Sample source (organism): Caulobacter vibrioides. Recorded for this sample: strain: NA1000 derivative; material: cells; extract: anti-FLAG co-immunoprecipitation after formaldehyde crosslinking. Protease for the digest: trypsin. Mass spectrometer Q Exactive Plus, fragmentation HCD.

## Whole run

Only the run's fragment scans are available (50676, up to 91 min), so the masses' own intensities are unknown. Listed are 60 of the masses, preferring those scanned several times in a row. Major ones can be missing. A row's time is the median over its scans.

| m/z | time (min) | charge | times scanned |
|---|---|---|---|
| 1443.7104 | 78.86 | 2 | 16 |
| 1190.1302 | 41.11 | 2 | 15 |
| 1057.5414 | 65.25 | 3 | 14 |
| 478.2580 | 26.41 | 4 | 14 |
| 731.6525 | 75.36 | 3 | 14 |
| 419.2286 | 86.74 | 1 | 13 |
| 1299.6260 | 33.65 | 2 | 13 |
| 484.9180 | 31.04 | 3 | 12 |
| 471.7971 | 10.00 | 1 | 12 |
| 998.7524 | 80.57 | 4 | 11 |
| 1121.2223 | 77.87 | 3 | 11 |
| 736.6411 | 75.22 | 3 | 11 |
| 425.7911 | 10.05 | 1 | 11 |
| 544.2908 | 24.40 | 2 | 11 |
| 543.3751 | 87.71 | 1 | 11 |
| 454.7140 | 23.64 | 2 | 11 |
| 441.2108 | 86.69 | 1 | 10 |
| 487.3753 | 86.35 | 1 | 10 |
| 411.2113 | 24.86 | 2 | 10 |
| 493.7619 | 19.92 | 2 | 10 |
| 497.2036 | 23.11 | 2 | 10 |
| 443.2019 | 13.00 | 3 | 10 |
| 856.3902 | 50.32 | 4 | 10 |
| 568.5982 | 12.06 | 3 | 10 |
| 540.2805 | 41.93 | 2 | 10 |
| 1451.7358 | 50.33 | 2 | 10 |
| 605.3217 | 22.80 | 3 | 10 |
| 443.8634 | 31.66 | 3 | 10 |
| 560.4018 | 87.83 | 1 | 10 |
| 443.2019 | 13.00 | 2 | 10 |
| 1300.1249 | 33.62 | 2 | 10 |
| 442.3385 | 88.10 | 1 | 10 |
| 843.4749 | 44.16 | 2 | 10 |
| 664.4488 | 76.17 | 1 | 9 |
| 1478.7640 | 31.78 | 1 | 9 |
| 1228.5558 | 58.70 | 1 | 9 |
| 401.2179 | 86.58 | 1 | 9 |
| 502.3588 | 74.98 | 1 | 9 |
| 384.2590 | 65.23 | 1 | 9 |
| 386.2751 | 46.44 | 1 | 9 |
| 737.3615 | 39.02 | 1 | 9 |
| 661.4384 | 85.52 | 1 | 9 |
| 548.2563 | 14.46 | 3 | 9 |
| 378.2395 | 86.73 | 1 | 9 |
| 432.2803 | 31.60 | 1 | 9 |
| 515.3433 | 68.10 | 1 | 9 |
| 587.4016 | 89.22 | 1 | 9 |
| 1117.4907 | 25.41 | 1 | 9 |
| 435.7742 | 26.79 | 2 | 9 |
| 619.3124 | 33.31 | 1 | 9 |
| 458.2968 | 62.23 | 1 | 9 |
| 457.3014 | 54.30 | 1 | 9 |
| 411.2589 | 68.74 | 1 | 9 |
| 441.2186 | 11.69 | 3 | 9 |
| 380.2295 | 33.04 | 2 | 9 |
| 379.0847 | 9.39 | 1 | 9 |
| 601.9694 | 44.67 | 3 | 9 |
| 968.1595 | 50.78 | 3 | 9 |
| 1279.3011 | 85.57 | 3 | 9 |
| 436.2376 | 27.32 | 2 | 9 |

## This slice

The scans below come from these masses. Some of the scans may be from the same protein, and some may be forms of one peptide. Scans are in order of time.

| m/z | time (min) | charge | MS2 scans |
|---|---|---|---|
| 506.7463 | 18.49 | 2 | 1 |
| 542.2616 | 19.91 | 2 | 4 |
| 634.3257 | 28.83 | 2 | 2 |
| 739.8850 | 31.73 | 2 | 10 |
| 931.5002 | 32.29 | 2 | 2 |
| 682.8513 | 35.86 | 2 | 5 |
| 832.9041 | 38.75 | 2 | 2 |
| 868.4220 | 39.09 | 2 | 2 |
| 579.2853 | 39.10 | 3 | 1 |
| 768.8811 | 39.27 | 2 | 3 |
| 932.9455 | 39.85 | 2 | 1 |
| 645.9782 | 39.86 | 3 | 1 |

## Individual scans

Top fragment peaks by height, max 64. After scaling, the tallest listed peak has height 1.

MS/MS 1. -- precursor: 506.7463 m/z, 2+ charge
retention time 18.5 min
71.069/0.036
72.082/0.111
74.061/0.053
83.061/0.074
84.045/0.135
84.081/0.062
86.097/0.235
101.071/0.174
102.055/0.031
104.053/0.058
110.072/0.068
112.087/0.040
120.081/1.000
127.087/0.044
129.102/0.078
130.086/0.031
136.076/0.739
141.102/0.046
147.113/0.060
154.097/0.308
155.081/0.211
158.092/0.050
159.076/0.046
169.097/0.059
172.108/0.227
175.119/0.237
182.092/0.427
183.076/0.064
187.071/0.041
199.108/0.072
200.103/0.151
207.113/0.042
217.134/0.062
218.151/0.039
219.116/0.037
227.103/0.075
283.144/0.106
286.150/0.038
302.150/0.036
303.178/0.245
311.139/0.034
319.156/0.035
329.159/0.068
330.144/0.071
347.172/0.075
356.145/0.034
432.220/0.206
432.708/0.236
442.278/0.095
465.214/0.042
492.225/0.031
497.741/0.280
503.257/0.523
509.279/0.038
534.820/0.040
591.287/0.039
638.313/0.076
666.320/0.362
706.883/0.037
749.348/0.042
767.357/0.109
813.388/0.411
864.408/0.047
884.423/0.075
Top hit: QAFYAEGAR, 99%
Protein: Soluble lytic murein transglycosylase SdpA (sdpA, A0A0H3C7P1)
Peak annotations: immonium F (120.081), immonium Y (136.076), y5 (503.257), b2-H2O (182.092), y7 (813.388), y6 (666.320), precursor-H2O++ (497.741), y3 (303.178), y1 (175.119), a2 (172.108), y4 (432.220), a1 (101.071), b2 (200.103), immonium E-H2O (84.045), internal FY-CO (283.144), y8 (884.423), b3 (347.172), b3-NH3 (330.144), b3-H2O (329.159), b2-NH3 (183.076), y1-NH3 (158.092), internal EG-CO (159.076), internal EG (187.071), immonium R-NH3 (112.087), y3-NH3 (286.150), internal FY (311.139), immonium E (102.055), b4-H2O (492.225)

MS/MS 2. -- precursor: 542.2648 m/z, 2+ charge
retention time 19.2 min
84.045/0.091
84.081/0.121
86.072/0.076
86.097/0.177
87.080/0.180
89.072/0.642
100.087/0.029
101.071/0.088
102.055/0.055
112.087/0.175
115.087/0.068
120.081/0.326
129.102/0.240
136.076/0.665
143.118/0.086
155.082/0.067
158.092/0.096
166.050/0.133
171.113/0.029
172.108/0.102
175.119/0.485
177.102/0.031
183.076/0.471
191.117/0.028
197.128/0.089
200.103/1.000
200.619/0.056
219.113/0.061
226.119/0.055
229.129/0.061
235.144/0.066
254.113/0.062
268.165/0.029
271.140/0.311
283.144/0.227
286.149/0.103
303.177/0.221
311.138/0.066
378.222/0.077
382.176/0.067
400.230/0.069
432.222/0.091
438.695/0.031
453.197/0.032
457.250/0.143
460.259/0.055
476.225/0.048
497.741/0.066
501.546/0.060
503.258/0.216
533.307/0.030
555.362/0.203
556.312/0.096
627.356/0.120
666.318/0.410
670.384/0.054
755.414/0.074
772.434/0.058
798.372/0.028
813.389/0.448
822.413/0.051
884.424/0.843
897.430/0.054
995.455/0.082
Compared with scan 1, the neutral mass is about 71.04 Da heavier. Recurring here: scan 1's y1, y3, y4, y5, y6, y7 and y8. Moved by the same mass: that scan's b2 to 271.140 (b3 here).
Top hit: AQAFYAEGAR, 99%
Protein: Soluble lytic murein transglycosylase SdpA (sdpA, A0A0H3C7P1)
Peak annotations: b2 (200.103), y8 (884.424), immonium Y (136.076), y1 (175.119), b2-NH3 (183.076), y7 (813.389), y6 (666.318), immonium F (120.081), b3 (271.140), internal FY-CO (283.144), y3 (303.177), y5 (503.258), immonium R-NH3 (112.087), y3-NH3 (286.149), a2 (172.108), y1-NH3 (158.092), y4 (432.222), immonium E-H2O (84.045), immonium Q (101.071), y9-NH3 (995.455), internal AFY (382.176), internal FY (311.138), y9-H2O++ (497.741), b3-NH3 (254.113), internal AF (219.113), y2-NH3 (229.129), immonium E (102.055), internal AF-CO (191.117)

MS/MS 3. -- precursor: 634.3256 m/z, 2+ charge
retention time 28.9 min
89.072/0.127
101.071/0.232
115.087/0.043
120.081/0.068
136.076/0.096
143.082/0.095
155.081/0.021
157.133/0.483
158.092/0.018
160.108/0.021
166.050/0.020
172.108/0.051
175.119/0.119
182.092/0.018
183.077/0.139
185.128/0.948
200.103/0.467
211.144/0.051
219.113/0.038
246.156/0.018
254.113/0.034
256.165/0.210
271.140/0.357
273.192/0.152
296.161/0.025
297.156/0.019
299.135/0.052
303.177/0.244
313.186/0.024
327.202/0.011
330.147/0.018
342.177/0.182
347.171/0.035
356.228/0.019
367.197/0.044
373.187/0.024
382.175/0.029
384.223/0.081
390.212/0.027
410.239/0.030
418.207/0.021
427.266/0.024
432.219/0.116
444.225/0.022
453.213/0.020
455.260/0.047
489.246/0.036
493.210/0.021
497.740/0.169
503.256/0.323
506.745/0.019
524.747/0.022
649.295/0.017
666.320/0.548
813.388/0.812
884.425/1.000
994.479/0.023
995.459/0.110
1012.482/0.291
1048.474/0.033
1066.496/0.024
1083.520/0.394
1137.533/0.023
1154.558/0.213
Relative to scan 2, the neutral mass is about 184.12 Da heavier. The peaks in common include scan 2's y1, y3, y4, y5, y6, y7 and y8. Moved by the same mass: scan 2's b2 to 384.223 (b4 here), b3 to 455.260 (b5 here).
Top hit: IAAQAFYAEGAR, 99%
Protein: Soluble lytic murein transglycosylase SdpA (sdpA, A0A0H3C7P1)
Peak annotations: y8 (884.425), b2 (185.128), y7 (813.388), y6 (666.320), a2 (157.133), internal AQ (200.103), y10 (1083.520), internal AAQ (271.140), y5 (503.256), y9 (1012.482), y3 (303.177), immonium Q (101.071), y11 (1154.558), b3 (256.165), internal AAQA (342.177), y9-H2O++ (497.740), y1 (175.119), y4 (432.219), y9-NH3 (995.459), immonium Y (136.076), internal AA (143.082), b4 (384.223), immonium F (120.081), internal AQ-CO (172.108), b5 (455.260), b4-NH3 (367.197), internal AA-CO (115.087), internal AF (219.113), internal QAF (347.171), internal AFY (382.175), y10-NH3 (1066.496), a5 (427.266), y11-NH3 (1137.533), y9-H2O (994.479), internal AQAF (418.207), internal AFYA (453.213), a4 (356.228), y9++ (506.745), y1-NH3 (158.092), y2 (246.156), y6-NH3 (649.295)

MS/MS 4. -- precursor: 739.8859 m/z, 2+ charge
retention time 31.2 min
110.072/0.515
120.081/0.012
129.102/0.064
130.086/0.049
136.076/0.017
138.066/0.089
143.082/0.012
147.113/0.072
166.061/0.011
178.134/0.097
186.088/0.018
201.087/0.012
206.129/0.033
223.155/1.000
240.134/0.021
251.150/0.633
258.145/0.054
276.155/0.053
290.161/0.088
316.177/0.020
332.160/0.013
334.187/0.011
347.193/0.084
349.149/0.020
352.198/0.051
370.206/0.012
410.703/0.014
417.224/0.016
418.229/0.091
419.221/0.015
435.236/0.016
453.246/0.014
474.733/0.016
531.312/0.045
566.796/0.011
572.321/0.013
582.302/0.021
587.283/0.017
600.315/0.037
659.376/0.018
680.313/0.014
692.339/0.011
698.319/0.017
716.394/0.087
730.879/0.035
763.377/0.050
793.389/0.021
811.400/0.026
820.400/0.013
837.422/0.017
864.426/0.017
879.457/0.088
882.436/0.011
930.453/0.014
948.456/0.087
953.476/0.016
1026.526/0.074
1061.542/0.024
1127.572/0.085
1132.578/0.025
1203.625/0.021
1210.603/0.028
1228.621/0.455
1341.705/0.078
Top hit: HITTFYGQLAAEK, 99%
Protein: Soluble lytic murein transglycosylase SdpA (sdpA, A0A0H3C7P1)
Peak annotations: a2 (223.155), b2 (251.150), immonium H (110.072), y11 (1228.621), y4 (418.229), y8 (879.457), b8 (948.456), y7 (716.394), y10 (1127.572), y3 (347.193), y12 (1341.705), y9 (1026.526), y1 (147.113), y1-H2O (129.102), y2-H2O (258.145), y2 (276.155), b3 (352.198), b6 (763.377), y1-NH3 (130.086), y5 (531.312), b5 (600.315), precursor-H2O++ (730.879), y11-H2O (1210.603), b10 (1132.578), b9 (1061.542), b5-H2O (582.302), b11 (1203.625), internal YGQ (349.149), internal GQ (186.088), y6 (659.376), immonium Y (136.076), b8++ (474.733), b4-H2O (435.236), b7++ (410.703), b4 (453.246), b8-H2O (930.453), b7 (820.400), a5 (572.321), internal AA (143.082), internal AE (201.087), immonium F (120.081), internal GQLA (370.206), b3-H2O (334.187), b10++ (566.796)

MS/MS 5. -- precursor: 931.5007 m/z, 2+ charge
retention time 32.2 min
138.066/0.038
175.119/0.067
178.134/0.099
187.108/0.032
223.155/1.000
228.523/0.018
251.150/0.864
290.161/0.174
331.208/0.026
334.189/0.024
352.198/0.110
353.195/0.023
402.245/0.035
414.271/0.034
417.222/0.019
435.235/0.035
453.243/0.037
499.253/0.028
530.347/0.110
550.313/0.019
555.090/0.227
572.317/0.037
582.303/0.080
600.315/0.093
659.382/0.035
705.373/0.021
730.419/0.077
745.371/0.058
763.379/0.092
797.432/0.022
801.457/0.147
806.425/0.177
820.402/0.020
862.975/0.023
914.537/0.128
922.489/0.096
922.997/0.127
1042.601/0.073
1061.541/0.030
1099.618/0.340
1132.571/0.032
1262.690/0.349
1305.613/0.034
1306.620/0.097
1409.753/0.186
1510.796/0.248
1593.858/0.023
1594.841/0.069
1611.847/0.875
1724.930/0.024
Relative to scan 4, the neutral mass is about 383.23 Da heavier. The peaks in common include that scan's b2, b3, b4, b5, b6, b7, b9 and b10. Shifted by that mass: that scan's y1 to 530.347 (y5 here), y2 to 659.382 (y6 here), y3 to 730.419 (y7 here), y4 to 801.457 (y8 here), y5 to 914.537 (y9 here).
Top hit: HITTFYGQLAAEKAGVR, 99%
Protein: Soluble lytic murein transglycosylase SdpA (sdpA, A0A0H3C7P1)
Peak annotations: a2 (223.155), y15 (1611.847), b2 (251.150), y12 (1262.690), y11 (1099.618), y14 (1510.796), y13 (1409.753), y15++ (806.425), y8 (801.457), y9 (914.537), precursor-NH3++ (922.997), y5 (530.347), b3 (352.198), precursor-H2O++ (922.489), b5 (600.315), b6 (763.379), b5-H2O (582.303), y7 (730.419), y10 (1042.601), y1 (175.119), b6-H2O (745.371), b4 (453.243), a5 (572.317), y4 (402.245), b4-H2O (435.235), y6 (659.382), b10 (1132.571), b9 (1061.541), y3 (331.208), y16 (1724.930), b3-H2O (334.189), y16++ (862.975), y15-H2O++ (797.432), y13++ (705.373), b7 (820.402), y11++ (550.313)

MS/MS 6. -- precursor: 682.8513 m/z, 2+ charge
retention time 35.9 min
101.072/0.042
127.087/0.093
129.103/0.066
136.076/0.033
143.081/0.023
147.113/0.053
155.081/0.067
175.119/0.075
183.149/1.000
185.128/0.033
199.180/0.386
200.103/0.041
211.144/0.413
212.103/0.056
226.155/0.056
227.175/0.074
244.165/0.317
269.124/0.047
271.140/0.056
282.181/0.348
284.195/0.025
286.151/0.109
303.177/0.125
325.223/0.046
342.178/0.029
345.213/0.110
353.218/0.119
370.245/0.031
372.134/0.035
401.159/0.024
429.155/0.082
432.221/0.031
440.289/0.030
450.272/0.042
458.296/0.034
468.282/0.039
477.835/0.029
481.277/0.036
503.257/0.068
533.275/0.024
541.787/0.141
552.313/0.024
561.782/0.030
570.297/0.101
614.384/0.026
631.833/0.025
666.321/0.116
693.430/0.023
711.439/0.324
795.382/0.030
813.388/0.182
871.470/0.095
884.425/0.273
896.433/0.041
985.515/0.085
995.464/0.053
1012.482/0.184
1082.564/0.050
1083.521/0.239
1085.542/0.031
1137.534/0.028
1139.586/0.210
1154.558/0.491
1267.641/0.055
Relative to scan 3, the neutral mass is about 97.05 Da heavier. Recurring here: that scan's y4, y5, y6, y7, y8, y9, y10 and y11. Moved by the same mass: that scan's b2 to 282.181 (b3 here), b3 to 353.218 (b4 here), b4 to 481.277 (b5 here), b5 to 552.313 (b6 here).
Top hit: PIAAQAFYAEGAR, 99%
Protein: Soluble lytic murein transglycosylase SdpA (sdpA, A0A0H3C7P1)
Peak annotations: a2 (183.149), y11 (1154.558), b2 (211.144), b3 (282.181), y8 (884.425), y10 (1083.521), y9 (1012.482), y7 (813.388), y3 (303.177), b4 (353.218), y6 (666.321), y3-NH3 (286.151), y1 (175.119), y5 (503.257), internal AAQ (271.140), y12 (1267.641), y9-NH3 (995.464), a4 (325.223), immonium Q (101.072), internal AQ (200.103), b5 (481.277), internal IA (185.128), immonium Y (136.076), y4 (432.221), y7-H2O (795.382), internal AAQA (342.178), y11-NH3 (1137.534), b6 (552.313), internal AA (143.081)

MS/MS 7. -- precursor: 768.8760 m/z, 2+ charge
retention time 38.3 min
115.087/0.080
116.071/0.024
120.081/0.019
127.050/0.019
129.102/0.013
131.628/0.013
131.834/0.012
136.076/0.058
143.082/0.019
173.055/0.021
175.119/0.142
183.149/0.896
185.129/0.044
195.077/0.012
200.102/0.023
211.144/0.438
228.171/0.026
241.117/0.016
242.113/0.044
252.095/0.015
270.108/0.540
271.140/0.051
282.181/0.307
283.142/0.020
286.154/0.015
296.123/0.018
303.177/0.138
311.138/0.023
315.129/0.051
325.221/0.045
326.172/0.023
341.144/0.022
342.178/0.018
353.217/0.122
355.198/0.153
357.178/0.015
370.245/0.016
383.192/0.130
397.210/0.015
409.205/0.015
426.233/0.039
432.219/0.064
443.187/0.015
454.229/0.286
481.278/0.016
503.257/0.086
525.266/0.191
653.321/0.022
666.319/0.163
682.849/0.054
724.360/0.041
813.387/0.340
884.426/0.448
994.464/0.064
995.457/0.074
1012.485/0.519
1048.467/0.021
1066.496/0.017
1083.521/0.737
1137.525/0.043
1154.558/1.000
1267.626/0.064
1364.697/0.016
Relative to scan 6, the neutral mass is about 172.05 Da heavier. The peaks in common include that scan's y4, y5, y6, y7, y8, y9, y10 and y11. Moved by the same mass: scan 6's b2 to 383.192 (b4 here), b3 to 454.229 (b5 here), b4 to 525.266 (b6 here), b5 to 653.321 (b7 here), b6 to 724.360 (b8 here).
Top hit: GDPIAAQAFYAEGAR, 99%
Protein: Soluble lytic murein transglycosylase SdpA (sdpA, A0A0H3C7P1)
Peak annotations: y11 (1154.558), internal PI-CO (183.149), y10 (1083.521), b3 (270.108), y9 (1012.485), y8 (884.426), internal PI (211.144), y7 (813.387), internal PIA (282.181), b5 (454.229), b6 (525.266), y6 (666.319), a4 (355.198), y1 (175.119), y3 (303.177), b4 (383.192), internal PIAA (353.217), y5 (503.257), internal AA-CO (115.087), y9-NH3 (995.457), y4 (432.219), y9-H2O (994.464), immonium Y (136.076), y13++ (682.849), internal AAQ (271.140), a3 (242.113), internal IA (185.129), y11-NH3 (1137.525), b8 (724.360), a5 (426.233), internal DPI (326.172), internal FY (311.138), internal AQ (200.102), b7 (653.321), b2 (173.055), internal FY-CO (283.142), internal AA (143.082), immonium F (120.081), internal AAQA (342.178), y10-NH3 (1066.496), internal PIAAQ (481.278), y13 (1364.697), b3-H2O (252.095), internal DPIA (397.210), y3-NH3 (286.154)

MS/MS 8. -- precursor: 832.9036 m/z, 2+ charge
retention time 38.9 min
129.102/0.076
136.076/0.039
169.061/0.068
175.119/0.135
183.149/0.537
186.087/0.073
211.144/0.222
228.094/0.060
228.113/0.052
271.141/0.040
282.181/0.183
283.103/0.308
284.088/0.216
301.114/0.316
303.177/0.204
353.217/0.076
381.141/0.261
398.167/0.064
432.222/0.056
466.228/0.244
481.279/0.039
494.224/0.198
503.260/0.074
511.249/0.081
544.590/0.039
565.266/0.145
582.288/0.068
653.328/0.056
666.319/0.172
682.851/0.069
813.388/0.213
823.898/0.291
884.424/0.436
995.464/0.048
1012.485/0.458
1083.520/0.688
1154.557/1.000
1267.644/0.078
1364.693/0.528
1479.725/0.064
Compared with scan 7, this peptide measures about 128.06 Da heavier. Shared peaks include that scan's y6, y7, y8, y9, y10, y11, y13 and y13++. Shifted by that mass: that scan's b2 to 301.114 (b3 here), b3 to 398.167 (b4 here), b4 to 511.249 (b5 here), b5 to 582.288 (b6 here), b6 to 653.328 (b7 here).
Top hit: QGDPIAAQAFYAEGAR, 99%
Protein: Soluble lytic murein transglycosylase SdpA (sdpA, A0A0H3C7P1)
Peak annotations: y11 (1154.557), y10 (1083.520), internal PI-CO (183.149), y13 (1364.693), y9 (1012.485), y8 (884.424), b3 (301.114), b3-H2O (283.103), precursor-H2O++ (823.898), b4-NH3 (381.141), internal PI (211.144), b3-NH3 (284.088), y7 (813.388), y3 (303.177), b5-NH3 (494.224), internal PIA (282.181), y6 (666.319), b6-NH3 (565.266), y1 (175.119), b5 (511.249), y12 (1267.644), internal PIAA (353.217), y5 (503.260), b2 (186.087), y13++ (682.851), b6 (582.288), b2-NH3 (169.061), b4 (398.167), y14 (1479.725), y4 (432.222), b7 (653.328), y9-NH3 (995.464), internal AAQ (271.141), immonium Y (136.076), internal PIAAQ (481.279)

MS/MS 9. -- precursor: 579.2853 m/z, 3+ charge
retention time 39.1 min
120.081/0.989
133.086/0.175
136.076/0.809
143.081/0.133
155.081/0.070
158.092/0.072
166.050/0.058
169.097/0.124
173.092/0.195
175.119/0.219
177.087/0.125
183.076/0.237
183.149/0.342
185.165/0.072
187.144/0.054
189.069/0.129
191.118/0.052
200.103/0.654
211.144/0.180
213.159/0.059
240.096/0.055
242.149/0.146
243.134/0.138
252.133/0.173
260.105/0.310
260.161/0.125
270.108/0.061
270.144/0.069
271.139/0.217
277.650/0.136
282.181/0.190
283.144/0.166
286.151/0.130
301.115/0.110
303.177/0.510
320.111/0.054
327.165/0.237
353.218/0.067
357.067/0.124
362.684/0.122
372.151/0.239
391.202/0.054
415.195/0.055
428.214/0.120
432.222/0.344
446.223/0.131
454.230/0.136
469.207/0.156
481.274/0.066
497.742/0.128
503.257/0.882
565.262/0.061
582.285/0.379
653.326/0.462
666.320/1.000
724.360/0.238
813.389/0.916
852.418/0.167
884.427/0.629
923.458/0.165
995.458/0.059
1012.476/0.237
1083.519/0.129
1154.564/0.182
Compared with scan 8, the neutral mass is about 71.04 Da heavier. Recurring here: scan 8's y4, y5, y6, y7, y8, y9, y10 and y11. Shifted by that mass: scan 8's b3 to 372.151 (b4 here), b4 to 469.207 (b5 here), b5 to 582.285 (b6 here), b6 to 653.326 (b7 here), b7 to 724.360 (b8 here).
Top hit: AQGDPIAAQAFYAEGAR, 99%
Protein: Soluble lytic murein transglycosylase SdpA (sdpA, A0A0H3C7P1)
Peak annotations: y6 (666.320), immonium F (120.081), y7 (813.389), y5 (503.257), immonium Y (136.076), b2 (200.103), y8 (884.427), y3 (303.177), b7 (653.326), b6 (582.285), y4 (432.222), internal PI-CO (183.149), b4 (372.151), b8 (724.360), b2-NH3 (183.076), y9 (1012.476), y1 (175.119), internal AAQ (271.139), internal PIA (282.181), y11 (1154.564), internal PI (211.144), y5++ (252.133), b9 (852.418), b10 (923.458), b5 (469.207), internal AA (143.081), y3-NH3 (286.151), y10 (1083.519), y9-H2O++ (497.742), internal QGD (301.115), y1-NH3 (158.092), internal PIAA (353.218), internal PIAAQ (481.274), b6-NH3 (565.262), internal GDP (270.108), y9-NH3 (995.458), y4-NH3 (415.195), b3-NH3 (240.096)

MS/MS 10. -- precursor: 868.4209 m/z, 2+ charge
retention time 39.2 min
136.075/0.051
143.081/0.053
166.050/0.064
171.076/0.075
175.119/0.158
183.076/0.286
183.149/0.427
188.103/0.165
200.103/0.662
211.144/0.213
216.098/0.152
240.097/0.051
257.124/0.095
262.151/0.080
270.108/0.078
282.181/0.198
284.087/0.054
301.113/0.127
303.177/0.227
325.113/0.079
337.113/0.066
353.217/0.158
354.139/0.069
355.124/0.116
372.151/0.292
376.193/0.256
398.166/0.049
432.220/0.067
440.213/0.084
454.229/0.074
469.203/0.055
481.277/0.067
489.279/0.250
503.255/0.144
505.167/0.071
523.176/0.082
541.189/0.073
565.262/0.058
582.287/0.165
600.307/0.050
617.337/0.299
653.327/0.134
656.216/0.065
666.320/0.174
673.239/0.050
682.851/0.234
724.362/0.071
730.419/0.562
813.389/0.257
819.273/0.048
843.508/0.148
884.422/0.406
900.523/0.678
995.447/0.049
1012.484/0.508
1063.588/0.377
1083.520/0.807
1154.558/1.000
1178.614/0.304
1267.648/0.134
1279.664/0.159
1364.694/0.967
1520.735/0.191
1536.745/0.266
The same neutral mass as scan 9, in a different charge state and at about the same time. Shared peaks include that scan's y4, y5, y6, y7, y8, y9, y10 and y11.
Top hit: AQGDPIAAQAFYAEGAR, 99%
Protein: Soluble lytic murein transglycosylase SdpA (sdpA, A0A0H3C7P1)
Peak annotations: y11 (1154.558), y13 (1364.694), y10 (1083.520), b2 (200.103), y9 (1012.484), internal PI-CO (183.149), y8 (884.422), b4 (372.151), b2-NH3 (183.076), y15 (1536.745), y7 (813.389), y13++ (682.851), y3 (303.177), internal PI (211.144), internal PIA (282.181), y6 (666.320), b6 (582.287), y1 (175.119), internal PIAA (353.217), y5 (503.255), y12 (1267.648), b7 (653.327), internal QGD (301.113), b4-NH3 (355.124), b3 (257.124), internal GDP (270.108), b8 (724.362), b4-H2O (354.139), internal PIAAQ (481.277), y4 (432.220), b6-NH3 (565.262), b5 (469.203), internal AA (143.081), b3-NH3 (240.097), immonium Y (136.075), internal QGDP (398.166)

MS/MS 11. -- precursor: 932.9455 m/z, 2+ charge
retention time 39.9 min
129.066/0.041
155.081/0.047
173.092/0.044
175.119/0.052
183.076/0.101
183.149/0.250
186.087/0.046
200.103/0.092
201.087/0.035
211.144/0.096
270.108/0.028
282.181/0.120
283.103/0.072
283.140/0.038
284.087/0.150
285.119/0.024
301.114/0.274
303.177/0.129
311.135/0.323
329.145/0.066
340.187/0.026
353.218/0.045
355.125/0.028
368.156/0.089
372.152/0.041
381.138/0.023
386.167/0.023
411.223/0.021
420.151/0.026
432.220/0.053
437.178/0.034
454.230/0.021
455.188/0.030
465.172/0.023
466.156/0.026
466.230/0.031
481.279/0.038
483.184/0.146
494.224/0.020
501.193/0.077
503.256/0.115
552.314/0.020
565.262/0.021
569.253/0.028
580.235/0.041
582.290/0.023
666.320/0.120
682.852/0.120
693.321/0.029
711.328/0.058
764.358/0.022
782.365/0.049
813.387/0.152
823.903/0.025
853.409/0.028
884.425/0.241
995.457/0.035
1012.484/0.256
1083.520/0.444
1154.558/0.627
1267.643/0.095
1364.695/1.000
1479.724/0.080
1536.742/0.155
Relative to scan 9, the neutral mass is about 129.04 Da heavier. Shared peaks include that scan's y4, y5, y6, y7, y8, y9, y10 and y11. Moved by the same mass: that scan's b2 to 329.145 (b3 here), b4 to 501.193 (b5 here), b6 to 711.328 (b7 here), b7 to 782.365 (b8 here), b8 to 853.409 (b9 here).
Top hit: EAQGDPIAAQAFYAEGAR, 99%
Protein: Soluble lytic murein transglycosylase SdpA (sdpA, A0A0H3C7P1)
Peak annotations: y13 (1364.695), y11 (1154.558), y10 (1083.520), b3-H2O (311.135), internal QGD (301.114), y9 (1012.484), internal PI-CO (183.149), y8 (884.425), y15 (1536.742), y7 (813.387), b5-H2O (483.184), y3 (303.177), y6 (666.320), y13++ (682.852), internal PIA (282.181), y5 (503.256), b2-H2O (183.076), internal PI (211.144), y12 (1267.643), internal AQ (200.103), b4-H2O (368.156), y14 (1479.724), b5 (501.193), b3 (329.145), b7 (711.328), y4 (432.220), y1 (175.119), b8 (782.365), internal QG (186.087), internal PIAA (353.218), a2 (173.092), b6-H2O (580.235), internal GA (129.066), internal AQGD (372.152), internal PIAAQ (481.279), y9-NH3 (995.457), b2 (201.087), b7-H2O (693.321), b9 (853.409), internal GDP (270.108), y16-H2O++ (823.903), b4 (386.167), b8-H2O (764.358), internal PIAAQA (552.314)

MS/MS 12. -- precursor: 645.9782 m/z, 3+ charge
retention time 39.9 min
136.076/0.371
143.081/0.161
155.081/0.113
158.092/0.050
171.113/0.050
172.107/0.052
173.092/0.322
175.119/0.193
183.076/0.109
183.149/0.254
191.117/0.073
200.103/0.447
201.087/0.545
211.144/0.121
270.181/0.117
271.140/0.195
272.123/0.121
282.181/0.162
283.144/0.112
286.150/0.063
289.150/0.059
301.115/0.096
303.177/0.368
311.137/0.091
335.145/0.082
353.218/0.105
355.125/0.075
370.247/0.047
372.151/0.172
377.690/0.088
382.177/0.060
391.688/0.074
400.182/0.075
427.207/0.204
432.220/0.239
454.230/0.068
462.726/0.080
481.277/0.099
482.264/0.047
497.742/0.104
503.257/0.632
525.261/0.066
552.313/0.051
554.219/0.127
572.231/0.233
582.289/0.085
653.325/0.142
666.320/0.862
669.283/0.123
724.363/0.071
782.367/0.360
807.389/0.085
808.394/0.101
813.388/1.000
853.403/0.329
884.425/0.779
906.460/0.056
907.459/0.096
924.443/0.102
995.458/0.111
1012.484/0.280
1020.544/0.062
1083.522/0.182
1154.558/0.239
Relative to scan 11, the neutral mass is about 71.04 Da heavier. Recurring here: that scan's y4, y5, y6, y7, y8, y9, y10 and y11. Moved by the same mass: scan 11's b2 to 272.123 (b3 here), b3 to 400.182 (b4 here), b5 to 572.231 (b6 here), b7 to 782.367 (b8 here), b8 to 853.403 (b9 here).
Top hit: AEAQGDPIAAQAFYAEGAR, 99%
Protein: Soluble lytic murein transglycosylase SdpA (sdpA, A0A0H3C7P1)
Peak annotations: y7 (813.388), y6 (666.320), y8 (884.425), y5 (503.257), b2 (201.087), internal AQ (200.103), immonium Y (136.076), y3 (303.177), b8 (782.367), b9 (853.403), a2 (173.092), y9 (1012.484), internal PI-CO (183.149), y11 (1154.558), y4 (432.220), b6 (572.231), internal AAQ (271.140), y1 (175.119), y10 (1083.522), internal AQGD (372.151), internal PIA (282.181), internal AA (143.081), b6-H2O (554.219), b7 (669.283), internal PI (211.144), b3 (272.123), internal FY-CO (283.144), y9-NH3 (995.458), b2-H2O (183.076), internal PIAA (353.218), y9-H2O++ (497.742), b10 (924.443), internal PIAAQ (481.277), internal QGD (301.115), internal FY (311.137), b4 (400.182), y3-NH3 (286.150), internal AFY (382.177), internal AQ-CO (172.107), internal PIAAQA (552.313), y1-NH3 (158.092)

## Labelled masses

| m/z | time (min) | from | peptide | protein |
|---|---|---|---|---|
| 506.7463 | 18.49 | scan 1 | QAFYAEGAR | sdpA |
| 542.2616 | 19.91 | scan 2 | AQAFYAEGAR | sdpA |
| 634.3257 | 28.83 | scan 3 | IAAQAFYAEGAR | sdpA |
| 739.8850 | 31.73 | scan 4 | HITTFYGQLAAEK | sdpA |
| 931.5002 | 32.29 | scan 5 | HITTFYGQLAAEKAGVR | sdpA |
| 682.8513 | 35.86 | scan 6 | PIAAQAFYAEGAR | sdpA |
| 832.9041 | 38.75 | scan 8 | QGDPIAAQAFYAEGAR | sdpA |
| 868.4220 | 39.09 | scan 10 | AQGDPIAAQAFYAEGAR | sdpA |
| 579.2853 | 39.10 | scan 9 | AQGDPIAAQAFYAEGAR | sdpA |
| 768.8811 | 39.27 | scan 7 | GDPIAAQAFYAEGAR | sdpA |
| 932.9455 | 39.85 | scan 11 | EAQGDPIAAQAFYAEGAR | sdpA |
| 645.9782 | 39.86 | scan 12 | AEAQGDPIAAQAFYAEGAR | sdpA |

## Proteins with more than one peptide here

- Scans 1, 2, 3, 4, 5, 6, 7, 8, 9, 10, 11 and 12: 11 peptides of Soluble lytic murein transglycosylase SdpA (sdpA, A0A0H3C7P1). These scans cover residues 387-422 of its 699 residues.